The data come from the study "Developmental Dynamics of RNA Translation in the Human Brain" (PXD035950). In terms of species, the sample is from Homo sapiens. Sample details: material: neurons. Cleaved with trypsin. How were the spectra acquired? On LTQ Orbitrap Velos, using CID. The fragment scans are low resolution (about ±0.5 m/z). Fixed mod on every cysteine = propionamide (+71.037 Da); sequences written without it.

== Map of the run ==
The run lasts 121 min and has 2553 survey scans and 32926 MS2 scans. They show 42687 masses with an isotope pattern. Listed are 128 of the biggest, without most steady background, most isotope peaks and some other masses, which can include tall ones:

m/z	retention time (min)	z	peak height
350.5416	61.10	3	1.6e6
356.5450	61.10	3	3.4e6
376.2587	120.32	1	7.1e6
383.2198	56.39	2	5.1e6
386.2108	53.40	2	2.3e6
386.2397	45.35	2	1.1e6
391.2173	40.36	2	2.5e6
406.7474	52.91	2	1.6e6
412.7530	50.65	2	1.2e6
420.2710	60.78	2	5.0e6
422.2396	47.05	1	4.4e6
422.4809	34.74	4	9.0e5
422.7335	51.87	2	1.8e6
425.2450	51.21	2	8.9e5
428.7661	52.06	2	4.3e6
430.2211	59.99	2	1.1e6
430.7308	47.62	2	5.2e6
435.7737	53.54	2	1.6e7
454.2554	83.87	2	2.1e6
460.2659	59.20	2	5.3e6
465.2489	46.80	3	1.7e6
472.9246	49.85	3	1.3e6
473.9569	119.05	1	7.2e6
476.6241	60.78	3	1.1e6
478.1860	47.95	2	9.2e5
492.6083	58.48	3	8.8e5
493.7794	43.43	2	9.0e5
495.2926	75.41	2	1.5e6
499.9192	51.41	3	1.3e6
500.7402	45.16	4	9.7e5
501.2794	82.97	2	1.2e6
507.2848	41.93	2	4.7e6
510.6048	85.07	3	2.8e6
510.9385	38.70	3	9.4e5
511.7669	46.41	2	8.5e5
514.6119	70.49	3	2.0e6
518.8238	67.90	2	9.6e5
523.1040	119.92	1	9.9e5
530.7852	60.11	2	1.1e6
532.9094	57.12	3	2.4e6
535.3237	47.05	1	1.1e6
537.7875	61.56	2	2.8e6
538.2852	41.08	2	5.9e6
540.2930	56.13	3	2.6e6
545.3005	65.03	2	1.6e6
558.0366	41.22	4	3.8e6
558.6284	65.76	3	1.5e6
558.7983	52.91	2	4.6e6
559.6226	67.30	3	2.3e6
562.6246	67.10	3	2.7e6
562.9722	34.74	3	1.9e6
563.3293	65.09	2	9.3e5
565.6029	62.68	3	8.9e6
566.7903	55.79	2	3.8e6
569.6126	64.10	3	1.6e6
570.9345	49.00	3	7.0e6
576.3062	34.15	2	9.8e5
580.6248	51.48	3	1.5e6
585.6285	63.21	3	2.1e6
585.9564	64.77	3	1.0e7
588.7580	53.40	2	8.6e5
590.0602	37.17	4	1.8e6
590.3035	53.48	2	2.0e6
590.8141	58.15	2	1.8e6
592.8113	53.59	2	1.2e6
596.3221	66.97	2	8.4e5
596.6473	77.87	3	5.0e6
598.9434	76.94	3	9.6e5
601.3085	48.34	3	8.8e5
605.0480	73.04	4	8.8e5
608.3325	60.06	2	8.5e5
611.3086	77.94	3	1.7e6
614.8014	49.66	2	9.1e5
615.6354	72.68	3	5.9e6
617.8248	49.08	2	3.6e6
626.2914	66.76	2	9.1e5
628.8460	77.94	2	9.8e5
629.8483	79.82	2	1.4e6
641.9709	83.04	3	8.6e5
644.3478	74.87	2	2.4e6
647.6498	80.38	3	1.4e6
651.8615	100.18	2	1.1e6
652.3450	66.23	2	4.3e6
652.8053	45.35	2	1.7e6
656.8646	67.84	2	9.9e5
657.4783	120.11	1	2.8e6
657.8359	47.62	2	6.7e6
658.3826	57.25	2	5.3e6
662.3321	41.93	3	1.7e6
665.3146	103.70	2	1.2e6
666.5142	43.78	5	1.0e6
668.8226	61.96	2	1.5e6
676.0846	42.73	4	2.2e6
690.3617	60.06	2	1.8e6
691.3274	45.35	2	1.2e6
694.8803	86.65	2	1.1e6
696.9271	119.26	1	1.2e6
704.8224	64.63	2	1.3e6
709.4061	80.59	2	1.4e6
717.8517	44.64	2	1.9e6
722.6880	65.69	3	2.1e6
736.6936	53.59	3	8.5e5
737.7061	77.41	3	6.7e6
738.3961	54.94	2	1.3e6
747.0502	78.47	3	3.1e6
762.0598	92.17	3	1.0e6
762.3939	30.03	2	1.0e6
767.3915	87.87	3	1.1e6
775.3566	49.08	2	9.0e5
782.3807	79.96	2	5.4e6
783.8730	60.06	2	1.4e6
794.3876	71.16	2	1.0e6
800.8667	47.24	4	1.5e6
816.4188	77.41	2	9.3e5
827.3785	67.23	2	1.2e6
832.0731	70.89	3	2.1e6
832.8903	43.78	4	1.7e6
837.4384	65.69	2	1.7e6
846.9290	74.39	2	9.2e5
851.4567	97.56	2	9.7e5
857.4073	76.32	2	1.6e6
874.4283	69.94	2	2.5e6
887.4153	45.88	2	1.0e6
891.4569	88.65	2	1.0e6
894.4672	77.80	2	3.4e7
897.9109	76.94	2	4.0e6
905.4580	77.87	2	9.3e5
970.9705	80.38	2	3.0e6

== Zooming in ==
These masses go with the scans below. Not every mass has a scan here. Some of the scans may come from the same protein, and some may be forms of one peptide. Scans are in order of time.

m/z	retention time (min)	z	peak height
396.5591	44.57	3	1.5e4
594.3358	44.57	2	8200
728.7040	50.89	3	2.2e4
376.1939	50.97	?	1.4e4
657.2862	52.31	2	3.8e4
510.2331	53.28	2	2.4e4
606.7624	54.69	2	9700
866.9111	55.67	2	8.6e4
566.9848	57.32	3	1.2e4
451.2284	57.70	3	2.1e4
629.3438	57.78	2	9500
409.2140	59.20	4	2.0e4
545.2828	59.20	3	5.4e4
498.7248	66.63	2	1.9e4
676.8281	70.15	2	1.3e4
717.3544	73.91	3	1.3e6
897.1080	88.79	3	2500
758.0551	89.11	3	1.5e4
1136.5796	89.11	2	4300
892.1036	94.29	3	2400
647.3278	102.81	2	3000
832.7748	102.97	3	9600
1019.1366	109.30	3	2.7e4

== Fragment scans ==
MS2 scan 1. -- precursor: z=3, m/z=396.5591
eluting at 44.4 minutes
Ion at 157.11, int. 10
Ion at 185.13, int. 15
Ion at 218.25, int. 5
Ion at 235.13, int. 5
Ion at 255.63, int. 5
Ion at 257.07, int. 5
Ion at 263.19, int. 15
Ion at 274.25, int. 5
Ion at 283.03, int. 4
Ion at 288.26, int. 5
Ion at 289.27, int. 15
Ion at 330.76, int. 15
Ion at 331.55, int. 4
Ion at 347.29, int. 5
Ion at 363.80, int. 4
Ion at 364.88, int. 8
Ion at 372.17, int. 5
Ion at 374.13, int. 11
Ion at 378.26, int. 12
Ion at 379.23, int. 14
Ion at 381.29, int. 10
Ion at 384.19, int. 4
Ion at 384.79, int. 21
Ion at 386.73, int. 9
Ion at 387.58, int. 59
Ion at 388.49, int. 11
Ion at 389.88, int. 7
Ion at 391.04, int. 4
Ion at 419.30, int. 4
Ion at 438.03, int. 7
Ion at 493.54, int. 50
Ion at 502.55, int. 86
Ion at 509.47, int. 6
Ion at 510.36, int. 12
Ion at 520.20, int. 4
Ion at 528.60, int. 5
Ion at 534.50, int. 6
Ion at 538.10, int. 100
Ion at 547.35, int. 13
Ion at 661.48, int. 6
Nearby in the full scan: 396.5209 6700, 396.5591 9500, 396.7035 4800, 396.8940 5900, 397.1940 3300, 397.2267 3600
Best match: LAEKTEDLIR
Probability: 99%
Next best: none
Source protein: Protein 4.1 (EPB41, P11171)
Annotated peaks: 538.10 y9++ | 502.55 y8++ | 493.54 y8-H2O++ | 263.19 b5-H2O++ | 185.13 b2 | 374.13 y6++ | 157.11 a2 or y1-H2O | 364.88 y6-H2O++ | 438.03 y7++ | 288.26 y2

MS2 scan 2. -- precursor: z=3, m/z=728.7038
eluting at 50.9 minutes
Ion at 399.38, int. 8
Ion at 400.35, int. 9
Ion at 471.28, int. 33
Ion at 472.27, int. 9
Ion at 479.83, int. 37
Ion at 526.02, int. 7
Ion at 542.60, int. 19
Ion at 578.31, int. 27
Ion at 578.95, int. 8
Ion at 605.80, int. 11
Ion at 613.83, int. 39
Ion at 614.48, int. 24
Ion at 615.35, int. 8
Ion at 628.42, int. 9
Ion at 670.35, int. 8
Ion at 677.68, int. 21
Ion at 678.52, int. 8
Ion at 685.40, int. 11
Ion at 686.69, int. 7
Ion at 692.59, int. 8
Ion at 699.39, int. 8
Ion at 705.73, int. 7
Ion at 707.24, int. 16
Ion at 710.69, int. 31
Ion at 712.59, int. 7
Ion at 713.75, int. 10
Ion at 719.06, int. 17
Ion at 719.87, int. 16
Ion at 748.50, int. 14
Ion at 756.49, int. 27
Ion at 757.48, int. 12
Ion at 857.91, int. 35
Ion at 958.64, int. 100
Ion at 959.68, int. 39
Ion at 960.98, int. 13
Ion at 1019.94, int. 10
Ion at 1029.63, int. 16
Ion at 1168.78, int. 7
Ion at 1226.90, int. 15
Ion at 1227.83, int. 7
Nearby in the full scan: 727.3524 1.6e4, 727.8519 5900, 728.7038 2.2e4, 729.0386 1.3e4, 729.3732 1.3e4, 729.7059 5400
Best match: KAEAAPGPM[Oxidation]SQAAPLASDSLQK
Probability: 90%
Next best: none
Source protein: Protocadherin-16 (DCHS1, Q96JQ0)
Annotated peaks: 958.64 y9 | 613.83 b13++ | 959.68 y9 M+1 | 479.83 y9++ | 857.91 y17++ | 471.28 b5 | 578.31 b12++ | 677.68 y6 | 719.06 b15++ | 1029.63 y10 | 1226.90 b13 | 748.50 y7 | 1019.94 b21++ or y21-H2O++ | 472.27 b5 M+1 | 400.35 b4 | 678.52 y6 M+1 | 1227.83 b13 M+1

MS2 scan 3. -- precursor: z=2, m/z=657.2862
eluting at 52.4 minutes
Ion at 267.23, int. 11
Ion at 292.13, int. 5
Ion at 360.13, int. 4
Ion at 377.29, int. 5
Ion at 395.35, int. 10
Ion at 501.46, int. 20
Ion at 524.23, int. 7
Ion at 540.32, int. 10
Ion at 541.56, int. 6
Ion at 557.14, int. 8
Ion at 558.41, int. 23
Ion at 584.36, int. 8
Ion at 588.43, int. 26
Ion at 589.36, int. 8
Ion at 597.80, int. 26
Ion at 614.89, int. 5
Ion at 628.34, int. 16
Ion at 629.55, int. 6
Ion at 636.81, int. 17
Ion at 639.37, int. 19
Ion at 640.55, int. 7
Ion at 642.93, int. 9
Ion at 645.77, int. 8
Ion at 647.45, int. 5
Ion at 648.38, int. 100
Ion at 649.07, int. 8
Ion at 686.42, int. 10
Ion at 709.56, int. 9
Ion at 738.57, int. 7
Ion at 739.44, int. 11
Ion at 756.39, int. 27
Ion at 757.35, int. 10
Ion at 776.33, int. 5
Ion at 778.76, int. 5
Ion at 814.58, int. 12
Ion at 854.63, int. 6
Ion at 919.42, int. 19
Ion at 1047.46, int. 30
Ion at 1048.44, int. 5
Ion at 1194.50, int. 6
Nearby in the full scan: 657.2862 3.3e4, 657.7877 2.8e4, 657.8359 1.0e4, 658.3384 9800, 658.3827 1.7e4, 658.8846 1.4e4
Best match: AGPESDAQYQFT
Probability: 99%
Next best: none
Source protein: ATP synthase F(0) complex subunit k, mitochondrial (ATP5MK, Q96IX5)
Annotated peaks: 648.38 p-H2O++ | 1047.46 b10 | 756.39 b8 | 558.41 y4 | 919.42 b9 | 628.34 b7 | 267.23 y2 | 739.44 y6-H2O or b8-NH3 | 686.42 y5 | 395.35 y3 | 540.32 y4-H2O | 557.14 b6 | 1194.50 b11 | 377.29 y3-H2O | 1048.44 b10 M+1

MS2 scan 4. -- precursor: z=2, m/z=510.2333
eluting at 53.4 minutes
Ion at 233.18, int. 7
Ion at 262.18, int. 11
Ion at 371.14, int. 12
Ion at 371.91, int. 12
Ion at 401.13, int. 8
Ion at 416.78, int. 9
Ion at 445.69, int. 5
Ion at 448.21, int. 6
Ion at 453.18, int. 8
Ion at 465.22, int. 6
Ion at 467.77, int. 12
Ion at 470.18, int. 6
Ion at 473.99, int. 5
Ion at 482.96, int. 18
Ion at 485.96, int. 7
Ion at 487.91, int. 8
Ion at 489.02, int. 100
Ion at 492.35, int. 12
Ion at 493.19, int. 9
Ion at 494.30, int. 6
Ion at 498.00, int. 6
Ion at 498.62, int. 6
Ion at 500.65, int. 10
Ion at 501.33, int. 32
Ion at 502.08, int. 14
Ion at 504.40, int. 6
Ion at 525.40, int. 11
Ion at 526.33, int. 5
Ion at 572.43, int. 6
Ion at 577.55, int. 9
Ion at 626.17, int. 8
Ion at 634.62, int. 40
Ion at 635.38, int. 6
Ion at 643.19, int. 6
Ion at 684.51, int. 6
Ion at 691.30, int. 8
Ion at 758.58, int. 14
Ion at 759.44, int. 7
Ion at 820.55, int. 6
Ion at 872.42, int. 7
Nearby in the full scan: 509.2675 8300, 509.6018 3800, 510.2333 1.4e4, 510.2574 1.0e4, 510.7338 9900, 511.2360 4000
Best match: AKWDAWNE
Probability: 99%
Next best: none
Source protein: Acyl-CoA-binding protein (DBI, P07108)
Annotated peaks: 634.62 y5 | 758.58 b6 | 262.18 y2 | 872.42 b7 | 759.44 b6 M+1 | 448.21 y3 | 820.55 y6 | 572.43 b5

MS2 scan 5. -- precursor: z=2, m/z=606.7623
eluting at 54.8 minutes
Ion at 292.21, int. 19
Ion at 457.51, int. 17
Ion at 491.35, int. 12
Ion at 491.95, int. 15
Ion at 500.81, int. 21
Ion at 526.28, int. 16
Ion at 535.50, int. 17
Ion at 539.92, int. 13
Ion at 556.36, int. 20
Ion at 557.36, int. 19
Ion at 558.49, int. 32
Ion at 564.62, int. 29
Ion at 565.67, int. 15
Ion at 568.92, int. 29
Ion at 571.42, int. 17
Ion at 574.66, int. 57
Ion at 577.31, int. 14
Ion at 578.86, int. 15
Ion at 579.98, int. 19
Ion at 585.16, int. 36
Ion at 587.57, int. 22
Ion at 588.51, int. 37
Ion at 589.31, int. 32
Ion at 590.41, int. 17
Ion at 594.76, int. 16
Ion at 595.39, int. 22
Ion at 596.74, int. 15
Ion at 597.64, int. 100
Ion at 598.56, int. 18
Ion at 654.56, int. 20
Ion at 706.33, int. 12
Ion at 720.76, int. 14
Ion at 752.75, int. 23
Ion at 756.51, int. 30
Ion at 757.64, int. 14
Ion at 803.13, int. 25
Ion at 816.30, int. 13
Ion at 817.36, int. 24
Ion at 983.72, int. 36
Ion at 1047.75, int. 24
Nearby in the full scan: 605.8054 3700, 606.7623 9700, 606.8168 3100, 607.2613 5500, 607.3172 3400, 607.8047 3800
Best match: AGPESDAQYQF
Probability: 40%
Next best: something unlisted (prob. 60%)
Source protein: ATP synthase F(0) complex subunit k, mitochondrial (ATP5MK, Q96IX5), if the peptide is right
Annotated peaks: 597.64 p-H2O++ | 585.16 y4 | 756.51 b8 | 1047.75 b10 | 457.51 y3 | 757.64 b8 M+1

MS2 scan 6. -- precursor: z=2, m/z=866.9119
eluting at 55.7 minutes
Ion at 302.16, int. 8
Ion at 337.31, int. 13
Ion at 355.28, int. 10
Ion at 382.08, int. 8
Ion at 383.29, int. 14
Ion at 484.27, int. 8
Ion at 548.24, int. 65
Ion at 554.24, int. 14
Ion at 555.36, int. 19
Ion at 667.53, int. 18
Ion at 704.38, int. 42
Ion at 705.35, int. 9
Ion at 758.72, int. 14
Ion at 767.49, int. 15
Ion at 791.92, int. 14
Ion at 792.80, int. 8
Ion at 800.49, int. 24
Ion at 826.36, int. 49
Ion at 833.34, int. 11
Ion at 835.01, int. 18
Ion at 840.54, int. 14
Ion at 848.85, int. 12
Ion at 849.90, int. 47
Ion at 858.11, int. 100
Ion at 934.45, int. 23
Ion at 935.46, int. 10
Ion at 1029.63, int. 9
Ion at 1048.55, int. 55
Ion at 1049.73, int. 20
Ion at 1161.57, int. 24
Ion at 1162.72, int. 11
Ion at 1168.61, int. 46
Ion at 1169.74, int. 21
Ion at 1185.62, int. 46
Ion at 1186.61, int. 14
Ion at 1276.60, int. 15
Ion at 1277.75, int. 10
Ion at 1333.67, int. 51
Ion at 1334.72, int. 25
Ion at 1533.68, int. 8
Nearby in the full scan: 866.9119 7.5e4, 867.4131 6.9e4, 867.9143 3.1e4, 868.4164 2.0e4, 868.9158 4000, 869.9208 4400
Best match: QATVGDINTERPGM[Oxidation]LD
Probability: 95%
Next best: none
Source protein: Acyl-CoA-binding protein (DBI, P07108)
Annotated peaks: 858.11 p-H2O++ | 548.24 y5 | 1048.55 y9 | 1333.67 y12 | 1168.61 b11-NH3 | 1185.62 b11 | 704.38 y6 | 1334.72 y12 M+1 | 800.49 b15++ | 1161.57 y10 | 934.45 y8 | 1169.74 b11-NH3 M+1 | 1049.73 y9 M+1 | 555.36 b6-NH3 | 667.53 y12++ | 767.49 y14++ | 1276.60 y11 | 383.29 b4-NH3 | 554.24 b6-H2O | 1186.61 b11 M+1 | 1162.72 y10 M+1 | 833.34 y7 | 935.46 y8 M+1 | 1277.75 y11 M+1 | 1029.63 b10 | 705.35 y6 M+1 | 1533.68 y14 | 382.08 b4-H2O

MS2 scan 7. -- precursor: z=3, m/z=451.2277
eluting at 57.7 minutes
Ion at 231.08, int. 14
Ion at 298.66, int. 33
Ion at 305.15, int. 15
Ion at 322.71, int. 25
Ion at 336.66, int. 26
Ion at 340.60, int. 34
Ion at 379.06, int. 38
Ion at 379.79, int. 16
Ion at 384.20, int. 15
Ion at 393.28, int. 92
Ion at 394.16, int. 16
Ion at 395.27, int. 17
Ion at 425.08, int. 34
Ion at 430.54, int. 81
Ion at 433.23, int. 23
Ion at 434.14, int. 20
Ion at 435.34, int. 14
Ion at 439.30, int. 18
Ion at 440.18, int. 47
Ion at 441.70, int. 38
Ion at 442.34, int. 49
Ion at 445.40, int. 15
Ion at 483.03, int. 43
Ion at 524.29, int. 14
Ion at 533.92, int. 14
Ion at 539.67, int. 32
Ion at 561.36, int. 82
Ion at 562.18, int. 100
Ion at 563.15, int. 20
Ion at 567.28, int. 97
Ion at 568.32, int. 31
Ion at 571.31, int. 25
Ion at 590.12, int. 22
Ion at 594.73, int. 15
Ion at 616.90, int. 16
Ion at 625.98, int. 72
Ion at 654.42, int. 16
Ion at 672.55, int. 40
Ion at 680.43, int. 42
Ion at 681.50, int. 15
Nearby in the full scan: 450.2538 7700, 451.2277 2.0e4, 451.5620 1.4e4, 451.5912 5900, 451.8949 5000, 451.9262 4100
Best match: TERPGMLDFTGK
Probability: 99%
Next best: none
Source protein: Acyl-CoA-binding protein (DBI, P07108)
Annotated peaks: 567.28 y5 | 393.28 b7++ | 561.36 y10++ | 625.98 y11++ | 680.43 y6 | 672.55 b6 | 340.60 y6++ | 568.32 y5 M+1 | 336.66 b6++ | 681.50 y6 M+1 | 445.40 p-H2O+++ | 305.15 y3 | 524.29 b9++ or b5-NH3 | 231.08 b2

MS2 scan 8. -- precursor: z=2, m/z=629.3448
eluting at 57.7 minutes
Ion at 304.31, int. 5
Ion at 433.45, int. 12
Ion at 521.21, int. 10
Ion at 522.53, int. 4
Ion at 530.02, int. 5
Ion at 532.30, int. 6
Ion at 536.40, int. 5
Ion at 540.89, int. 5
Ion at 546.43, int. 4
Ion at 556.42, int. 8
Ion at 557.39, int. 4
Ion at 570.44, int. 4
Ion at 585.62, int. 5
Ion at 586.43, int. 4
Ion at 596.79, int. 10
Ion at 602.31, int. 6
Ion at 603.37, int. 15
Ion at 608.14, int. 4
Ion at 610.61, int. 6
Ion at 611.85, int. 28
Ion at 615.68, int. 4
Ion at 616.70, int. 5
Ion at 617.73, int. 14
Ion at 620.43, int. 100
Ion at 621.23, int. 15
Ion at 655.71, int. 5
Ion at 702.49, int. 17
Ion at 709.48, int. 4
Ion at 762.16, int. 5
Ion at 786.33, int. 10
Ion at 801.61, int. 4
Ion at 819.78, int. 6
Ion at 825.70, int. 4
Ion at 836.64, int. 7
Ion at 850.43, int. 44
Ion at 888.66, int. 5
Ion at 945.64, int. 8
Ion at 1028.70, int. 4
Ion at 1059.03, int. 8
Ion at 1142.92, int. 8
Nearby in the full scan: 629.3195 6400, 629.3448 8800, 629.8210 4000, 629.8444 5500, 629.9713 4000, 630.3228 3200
Best match: QALGSVVAVEER
Probability: 99%
Next best: none
Source protein: Epididymis-specific alpha-mannosidase (MAN2B2, Q9Y2E5)
Annotated peaks: 620.43 p-H2O++ | 702.49 y6 | 603.37 y5 | 433.45 y3 | 521.21 y10-H2O++ | 556.42 b6 | 945.64 y9 | 532.30 y4 | 304.31 y2 | 888.66 y8 | 530.02 y10++ | 801.61 y7 | 825.70 b9 | 709.48 b8-NH3 | 557.39 b6 M+1

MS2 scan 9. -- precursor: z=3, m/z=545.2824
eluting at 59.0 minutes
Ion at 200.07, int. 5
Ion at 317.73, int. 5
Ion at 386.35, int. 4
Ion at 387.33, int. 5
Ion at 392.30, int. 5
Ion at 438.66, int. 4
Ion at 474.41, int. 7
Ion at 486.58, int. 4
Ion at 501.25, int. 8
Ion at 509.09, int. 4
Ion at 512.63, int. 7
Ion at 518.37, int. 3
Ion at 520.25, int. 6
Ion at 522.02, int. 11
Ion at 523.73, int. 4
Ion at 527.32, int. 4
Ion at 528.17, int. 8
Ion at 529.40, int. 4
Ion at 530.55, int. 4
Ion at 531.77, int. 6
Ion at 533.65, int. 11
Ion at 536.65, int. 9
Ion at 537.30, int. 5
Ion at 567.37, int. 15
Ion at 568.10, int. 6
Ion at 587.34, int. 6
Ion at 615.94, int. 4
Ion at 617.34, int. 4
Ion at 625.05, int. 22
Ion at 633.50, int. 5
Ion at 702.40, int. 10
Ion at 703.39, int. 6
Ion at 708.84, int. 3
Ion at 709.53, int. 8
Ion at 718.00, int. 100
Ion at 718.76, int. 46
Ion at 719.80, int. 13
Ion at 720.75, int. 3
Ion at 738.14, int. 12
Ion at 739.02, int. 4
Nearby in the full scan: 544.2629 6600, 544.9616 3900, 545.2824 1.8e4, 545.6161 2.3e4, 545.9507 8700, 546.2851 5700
Best match: AKWDAWNELKGTSK
Probability: 99%
Next best: none
Source protein: Acyl-CoA-binding protein (DBI, P07108)
Annotated peaks: 718.00 y12++ | 625.05 y11++ | 567.37 y10++ | 522.02 y13+++ | 501.25 b4 or b8++ | 531.77 y9++ | 520.25 y5 | 392.30 y4 | 200.07 b2 | 633.50 y6 | 386.35 b3

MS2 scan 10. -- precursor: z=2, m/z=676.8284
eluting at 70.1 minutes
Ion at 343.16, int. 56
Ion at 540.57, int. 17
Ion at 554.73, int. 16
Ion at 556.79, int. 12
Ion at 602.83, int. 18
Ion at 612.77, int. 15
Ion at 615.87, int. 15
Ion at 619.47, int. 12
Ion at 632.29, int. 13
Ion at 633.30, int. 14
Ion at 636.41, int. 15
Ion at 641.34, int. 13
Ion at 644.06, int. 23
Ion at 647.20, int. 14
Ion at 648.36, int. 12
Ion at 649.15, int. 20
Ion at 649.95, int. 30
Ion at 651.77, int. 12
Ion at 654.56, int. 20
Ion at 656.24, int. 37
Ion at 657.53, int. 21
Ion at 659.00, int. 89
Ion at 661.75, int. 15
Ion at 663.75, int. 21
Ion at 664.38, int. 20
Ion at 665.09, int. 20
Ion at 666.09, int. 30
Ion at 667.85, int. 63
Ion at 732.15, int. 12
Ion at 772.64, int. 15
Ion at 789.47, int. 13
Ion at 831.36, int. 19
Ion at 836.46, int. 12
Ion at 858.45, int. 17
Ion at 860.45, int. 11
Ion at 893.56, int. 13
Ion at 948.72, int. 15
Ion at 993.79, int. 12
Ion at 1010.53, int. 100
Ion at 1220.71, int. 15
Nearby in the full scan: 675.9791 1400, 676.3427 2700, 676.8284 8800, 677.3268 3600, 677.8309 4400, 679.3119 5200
Best match: YAFGQETNVPLN
Probability: 65%
Next best: something unlisted (prob. 35%)
Source protein: NADH dehydrogenase [ubiquinone] 1 alpha subcomplex subunit 2 (NDUFA2, O43678), if the peptide is right
Annotated peaks: 1010.53 b9 | 667.85 p-H2O++ | 343.16 y3 | 657.53 y6 | 1220.71 b11 | 893.56 b8-H2O

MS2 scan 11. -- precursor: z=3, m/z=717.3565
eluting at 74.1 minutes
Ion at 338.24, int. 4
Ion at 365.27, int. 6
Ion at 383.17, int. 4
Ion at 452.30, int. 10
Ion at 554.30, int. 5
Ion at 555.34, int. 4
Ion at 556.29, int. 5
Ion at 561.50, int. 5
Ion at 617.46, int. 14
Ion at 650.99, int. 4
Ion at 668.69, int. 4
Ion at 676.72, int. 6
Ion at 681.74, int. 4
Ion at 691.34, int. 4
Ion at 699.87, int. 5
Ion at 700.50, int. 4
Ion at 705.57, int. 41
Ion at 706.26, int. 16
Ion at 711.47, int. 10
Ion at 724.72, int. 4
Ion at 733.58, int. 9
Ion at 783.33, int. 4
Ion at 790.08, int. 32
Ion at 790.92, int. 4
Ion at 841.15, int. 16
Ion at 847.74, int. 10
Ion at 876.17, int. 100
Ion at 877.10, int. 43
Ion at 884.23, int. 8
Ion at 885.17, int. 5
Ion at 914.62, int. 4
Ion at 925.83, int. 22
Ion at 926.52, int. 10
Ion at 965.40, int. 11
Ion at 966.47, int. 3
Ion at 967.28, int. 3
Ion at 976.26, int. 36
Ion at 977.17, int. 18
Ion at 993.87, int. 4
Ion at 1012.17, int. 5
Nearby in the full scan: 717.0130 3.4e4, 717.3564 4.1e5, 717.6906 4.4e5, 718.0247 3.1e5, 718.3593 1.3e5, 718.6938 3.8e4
Against scan 6, this peptide measures about 417.24 Da heavier. Shifted by that mass, divided by the ion's charge: scan 6's y5 to 965.40 (y9 here), y12++ to 876.17 (y16++ here), y14++ to 976.26 (y18++ here).
Best match: QATVGDINTERPGMLDFTGK
Probability: 99%
Next best: none
Source protein: Acyl-CoA-binding protein (DBI, P07108)
Annotated peaks: 876.17 y16++ | 976.26 y18++ | 790.08 y14++ | 925.83 y17++ | 841.15 b16-H2O++ | 617.46 y17+++ or y11-NH3++ | 965.40 y9 | 847.74 y15++ | 711.47 p-H2O+++ | 452.30 y4 | 733.58 y13++ | 561.50 y10++ | 554.30 b6-H2O | 383.17 b4-NH3 | 966.47 y9 M+1

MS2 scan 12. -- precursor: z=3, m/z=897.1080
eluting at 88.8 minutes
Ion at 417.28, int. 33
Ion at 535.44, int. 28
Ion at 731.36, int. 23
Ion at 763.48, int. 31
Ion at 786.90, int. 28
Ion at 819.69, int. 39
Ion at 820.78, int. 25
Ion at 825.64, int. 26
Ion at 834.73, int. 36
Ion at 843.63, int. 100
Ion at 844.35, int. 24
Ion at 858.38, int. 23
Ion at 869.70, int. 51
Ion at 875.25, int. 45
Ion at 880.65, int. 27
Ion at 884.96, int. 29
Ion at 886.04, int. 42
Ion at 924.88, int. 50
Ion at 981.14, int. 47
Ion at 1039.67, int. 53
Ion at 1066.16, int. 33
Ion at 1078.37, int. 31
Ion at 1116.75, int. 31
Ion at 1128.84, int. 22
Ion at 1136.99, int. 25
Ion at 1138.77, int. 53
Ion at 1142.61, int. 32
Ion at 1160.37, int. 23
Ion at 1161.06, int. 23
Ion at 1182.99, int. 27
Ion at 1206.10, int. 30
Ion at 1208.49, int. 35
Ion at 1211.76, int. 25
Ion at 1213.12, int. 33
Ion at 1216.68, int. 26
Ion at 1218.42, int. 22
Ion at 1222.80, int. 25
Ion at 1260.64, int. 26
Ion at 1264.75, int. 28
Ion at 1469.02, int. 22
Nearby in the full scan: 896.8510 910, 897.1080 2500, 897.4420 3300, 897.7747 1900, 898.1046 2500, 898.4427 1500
Best match: LTSDPTDIPVVCLESDNGNIM[Oxidation]IQK
Probability: 90%
Next best: none
Source protein: Ragulator complex protein LAMTOR5 (LAMTOR5, O43504)
Annotated peaks: 843.63 b8 | 1039.67 b10 | 1138.77 b11 | 819.69 y7 | 1208.49 b22++ | 417.28 b4 | 1142.61 b21-H2O++ | 1078.37 b20++ | 1264.75 y11 | 535.44 y4 | 825.64 b8-H2O | 1136.99 y20++ | 820.78 y7 M+1

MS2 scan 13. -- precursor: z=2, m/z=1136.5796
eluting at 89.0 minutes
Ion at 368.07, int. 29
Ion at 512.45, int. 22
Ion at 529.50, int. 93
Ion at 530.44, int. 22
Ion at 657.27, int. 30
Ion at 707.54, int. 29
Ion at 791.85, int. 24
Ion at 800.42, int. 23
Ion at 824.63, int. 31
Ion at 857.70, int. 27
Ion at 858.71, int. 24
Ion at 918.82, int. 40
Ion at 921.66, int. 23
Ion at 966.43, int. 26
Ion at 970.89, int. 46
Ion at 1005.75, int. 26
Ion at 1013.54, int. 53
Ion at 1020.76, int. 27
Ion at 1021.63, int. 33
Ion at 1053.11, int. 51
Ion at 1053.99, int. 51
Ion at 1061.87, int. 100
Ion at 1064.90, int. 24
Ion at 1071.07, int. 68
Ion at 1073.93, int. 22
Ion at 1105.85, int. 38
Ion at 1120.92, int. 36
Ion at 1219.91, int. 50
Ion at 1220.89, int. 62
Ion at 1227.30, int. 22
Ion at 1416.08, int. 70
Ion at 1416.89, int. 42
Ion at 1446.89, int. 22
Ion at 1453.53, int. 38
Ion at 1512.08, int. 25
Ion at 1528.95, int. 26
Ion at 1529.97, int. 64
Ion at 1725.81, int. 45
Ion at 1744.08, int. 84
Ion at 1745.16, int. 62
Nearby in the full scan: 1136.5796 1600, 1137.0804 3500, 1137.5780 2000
Best match: LYHLYEVGEDPVLSQPVTVN
Probability: 90%
Next best: none
Source protein: Epididymis-specific alpha-mannosidase (MAN2B2, Q9Y2E5)
Annotated peaks: 529.50 y5 | 1744.08 b15 | 1416.08 b12 | 1745.16 b15 M+1 | 1219.91 b10 | 970.89 b17++ | 1416.89 b12 M+1 | 918.82 b7 | 657.27 y6 | 857.70 y8 | 1528.95 b13 | 512.45 y5-NH3 | 530.44 y5 M+1

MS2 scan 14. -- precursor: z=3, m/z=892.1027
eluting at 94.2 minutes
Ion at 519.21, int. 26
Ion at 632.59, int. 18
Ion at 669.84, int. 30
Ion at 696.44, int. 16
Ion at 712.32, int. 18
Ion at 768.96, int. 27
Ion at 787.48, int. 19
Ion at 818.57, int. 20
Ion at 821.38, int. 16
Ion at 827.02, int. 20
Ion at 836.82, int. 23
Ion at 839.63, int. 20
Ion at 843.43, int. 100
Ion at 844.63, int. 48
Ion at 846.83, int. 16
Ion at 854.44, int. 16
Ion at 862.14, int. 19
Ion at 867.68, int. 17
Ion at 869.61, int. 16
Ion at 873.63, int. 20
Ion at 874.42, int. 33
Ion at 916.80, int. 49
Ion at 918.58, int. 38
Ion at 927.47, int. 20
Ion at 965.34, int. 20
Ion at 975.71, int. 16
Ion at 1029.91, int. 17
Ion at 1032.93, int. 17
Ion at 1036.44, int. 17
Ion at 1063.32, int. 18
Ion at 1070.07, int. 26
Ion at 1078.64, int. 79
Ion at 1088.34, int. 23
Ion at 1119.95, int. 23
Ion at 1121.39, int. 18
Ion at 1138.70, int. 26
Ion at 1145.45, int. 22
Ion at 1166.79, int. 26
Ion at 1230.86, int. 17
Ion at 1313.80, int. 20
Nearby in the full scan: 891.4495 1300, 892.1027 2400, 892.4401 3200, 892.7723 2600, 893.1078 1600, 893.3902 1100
Compared with scan 12, the neutral mass is about 15.02 Da lighter. Recurring here: that scan's b8, b11 and b20++.
Best match: LTSDPTDIPVVCLESDN[Deamidated]GNIMIQK
Probability: 75%
Next best: LTSDPTDIPVVCLESDNGN[Deamidated]IMIQK (prob. 10%); something unlisted (prob. 15%)
The fragments leave the site open.
Source protein: Ragulator complex protein LAMTOR5 (LAMTOR5, O43504)
Annotated peaks under the best match: 843.43 b8 | 1078.64 b20++ | 916.80 y16++ | 918.58 y8 | 768.96 y13++ or b14-H2O++ | 519.21 y4 | 1138.70 b11 | 927.47 b17-H2O++ | 818.57 y14++ | 965.34 b18++ | 632.59 y5 | 712.32 b7-H2O | 1230.86 y22++ | 821.38 b15++

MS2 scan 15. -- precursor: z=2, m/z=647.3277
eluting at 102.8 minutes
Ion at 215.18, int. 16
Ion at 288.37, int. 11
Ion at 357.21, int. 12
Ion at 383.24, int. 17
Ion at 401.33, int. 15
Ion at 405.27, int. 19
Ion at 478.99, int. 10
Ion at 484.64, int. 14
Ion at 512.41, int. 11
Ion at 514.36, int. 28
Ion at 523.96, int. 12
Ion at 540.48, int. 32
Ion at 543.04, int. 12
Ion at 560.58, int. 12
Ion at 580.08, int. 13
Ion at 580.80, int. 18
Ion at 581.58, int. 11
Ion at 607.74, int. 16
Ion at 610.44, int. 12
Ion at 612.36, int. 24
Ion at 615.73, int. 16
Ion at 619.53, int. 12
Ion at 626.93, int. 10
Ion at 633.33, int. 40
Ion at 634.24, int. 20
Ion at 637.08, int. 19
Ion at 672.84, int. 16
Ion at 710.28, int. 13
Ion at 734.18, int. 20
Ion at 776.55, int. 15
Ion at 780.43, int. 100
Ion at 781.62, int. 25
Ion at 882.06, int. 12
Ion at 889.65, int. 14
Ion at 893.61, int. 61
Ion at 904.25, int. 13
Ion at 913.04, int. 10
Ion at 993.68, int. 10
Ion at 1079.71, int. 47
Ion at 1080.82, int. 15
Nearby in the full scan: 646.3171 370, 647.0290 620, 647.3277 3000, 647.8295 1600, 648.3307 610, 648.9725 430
Best match: TLWLFDIDRD
Probability: 99%
Next best: none
Source protein: Arylsulfatase B (ARSB, P15848)
Annotated peaks: 780.43 y6 | 893.61 y7 | 1079.71 y8 | 633.33 y5 | 540.48 y8++ | 514.36 b4 | 781.62 y6 M+1 | 634.24 y5 M+1 | 405.27 y3 | 383.24 b3-H2O | 215.18 b2 | 1080.82 y8 M+1 | 776.55 b6 | 401.33 b3 | 889.65 b7

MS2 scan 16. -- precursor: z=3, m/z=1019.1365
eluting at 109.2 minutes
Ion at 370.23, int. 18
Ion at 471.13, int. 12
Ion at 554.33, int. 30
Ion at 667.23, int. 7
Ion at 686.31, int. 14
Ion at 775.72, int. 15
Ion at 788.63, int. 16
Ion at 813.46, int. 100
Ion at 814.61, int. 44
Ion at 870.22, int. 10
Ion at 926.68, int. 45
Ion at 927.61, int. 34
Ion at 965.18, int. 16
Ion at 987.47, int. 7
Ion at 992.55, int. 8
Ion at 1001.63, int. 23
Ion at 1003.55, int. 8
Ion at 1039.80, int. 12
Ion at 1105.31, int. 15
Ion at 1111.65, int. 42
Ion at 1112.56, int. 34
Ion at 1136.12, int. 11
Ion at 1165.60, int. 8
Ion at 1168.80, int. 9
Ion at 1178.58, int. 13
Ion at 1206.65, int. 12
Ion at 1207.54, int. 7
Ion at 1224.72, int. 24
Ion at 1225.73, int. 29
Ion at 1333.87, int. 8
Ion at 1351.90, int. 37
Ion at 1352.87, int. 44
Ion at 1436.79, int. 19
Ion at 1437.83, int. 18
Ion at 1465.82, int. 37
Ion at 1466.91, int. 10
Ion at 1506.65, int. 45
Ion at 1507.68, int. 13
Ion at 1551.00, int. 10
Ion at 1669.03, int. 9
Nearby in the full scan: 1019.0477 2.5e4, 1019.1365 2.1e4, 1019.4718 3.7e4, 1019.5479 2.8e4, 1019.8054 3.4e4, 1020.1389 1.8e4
Best match: IVDILYATDEGFVIPDEGGPQEEQEEY
Probability: 60%
Next best: something unlisted (prob. 40%)
Source protein: Microtubule-associated protein RP/EB family member 1 (MAPRE1, Q15691), if the peptide is right
Annotated peaks: 1506.65 y13 | 554.33 b5 | 1436.79 b13 | 788.63 b7 | 775.72 b14++ | 1507.68 y13 M+1 | 1165.60 y10 | 987.47 b9-NH3

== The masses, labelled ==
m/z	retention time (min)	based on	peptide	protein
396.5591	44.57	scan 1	LAEKTEDLIR	EPB41
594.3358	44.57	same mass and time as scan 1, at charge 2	LAEKTEDLIR	EPB41
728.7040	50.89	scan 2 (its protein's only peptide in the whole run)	KAEAAPGPM[Oxidation]SQAAPLASDSLQK	DCHS1 (rests on one peptide)
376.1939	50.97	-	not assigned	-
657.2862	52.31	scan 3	AGPESDAQYQFT	ATP5MK
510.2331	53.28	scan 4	AKWDAWNE	DBI
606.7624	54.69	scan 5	AGPESDAQYQF (only a guess)	ATP5MK, if the peptide is right
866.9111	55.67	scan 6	QATVGDINTERPGM[Oxidation]LD	DBI
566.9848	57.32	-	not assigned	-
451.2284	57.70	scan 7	TERPGMLDFTGK	DBI
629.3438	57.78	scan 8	QALGSVVAVEER	MAN2B2
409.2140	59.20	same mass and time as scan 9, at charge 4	AKWDAWNELKGTSK	DBI
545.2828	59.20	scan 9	AKWDAWNELKGTSK	DBI
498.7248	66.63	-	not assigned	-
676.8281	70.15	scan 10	YAFGQETNVPLN (uncertain)	NDUFA2, if the peptide is right
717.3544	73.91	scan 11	QATVGDINTERPGMLDFTGK	DBI
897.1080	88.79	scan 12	LTSDPTDIPVVCLESDNGNIM[Oxidation]IQK	LAMTOR5
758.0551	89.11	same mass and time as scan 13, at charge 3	LYHLYEVGEDPVLSQPVTVN	MAN2B2
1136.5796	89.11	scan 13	LYHLYEVGEDPVLSQPVTVN	MAN2B2
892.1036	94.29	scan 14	LTSDPTDIPVVCLESDN[Deamidated]GNIMIQK (site uncertain)	LAMTOR5
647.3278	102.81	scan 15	TLWLFDIDRD	ARSB
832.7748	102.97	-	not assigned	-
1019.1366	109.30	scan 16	IVDILYATDEGFVIPDEGGPQEEQEEY (uncertain)	MAPRE1, if the peptide is right

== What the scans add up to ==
- Scans 4, 6, 7, 9 and 11: 5 peptides of Acyl-CoA-binding protein (DBI, P07108). These scans cover residues 34-67 of its 87 residues.
- Scans 8 and 13: 2 peptides of Epididymis-specific alpha-mannosidase (MAN2B2, Q9Y2E5). These scans cover residues 917-936 and 942-953 of its 1009 residues.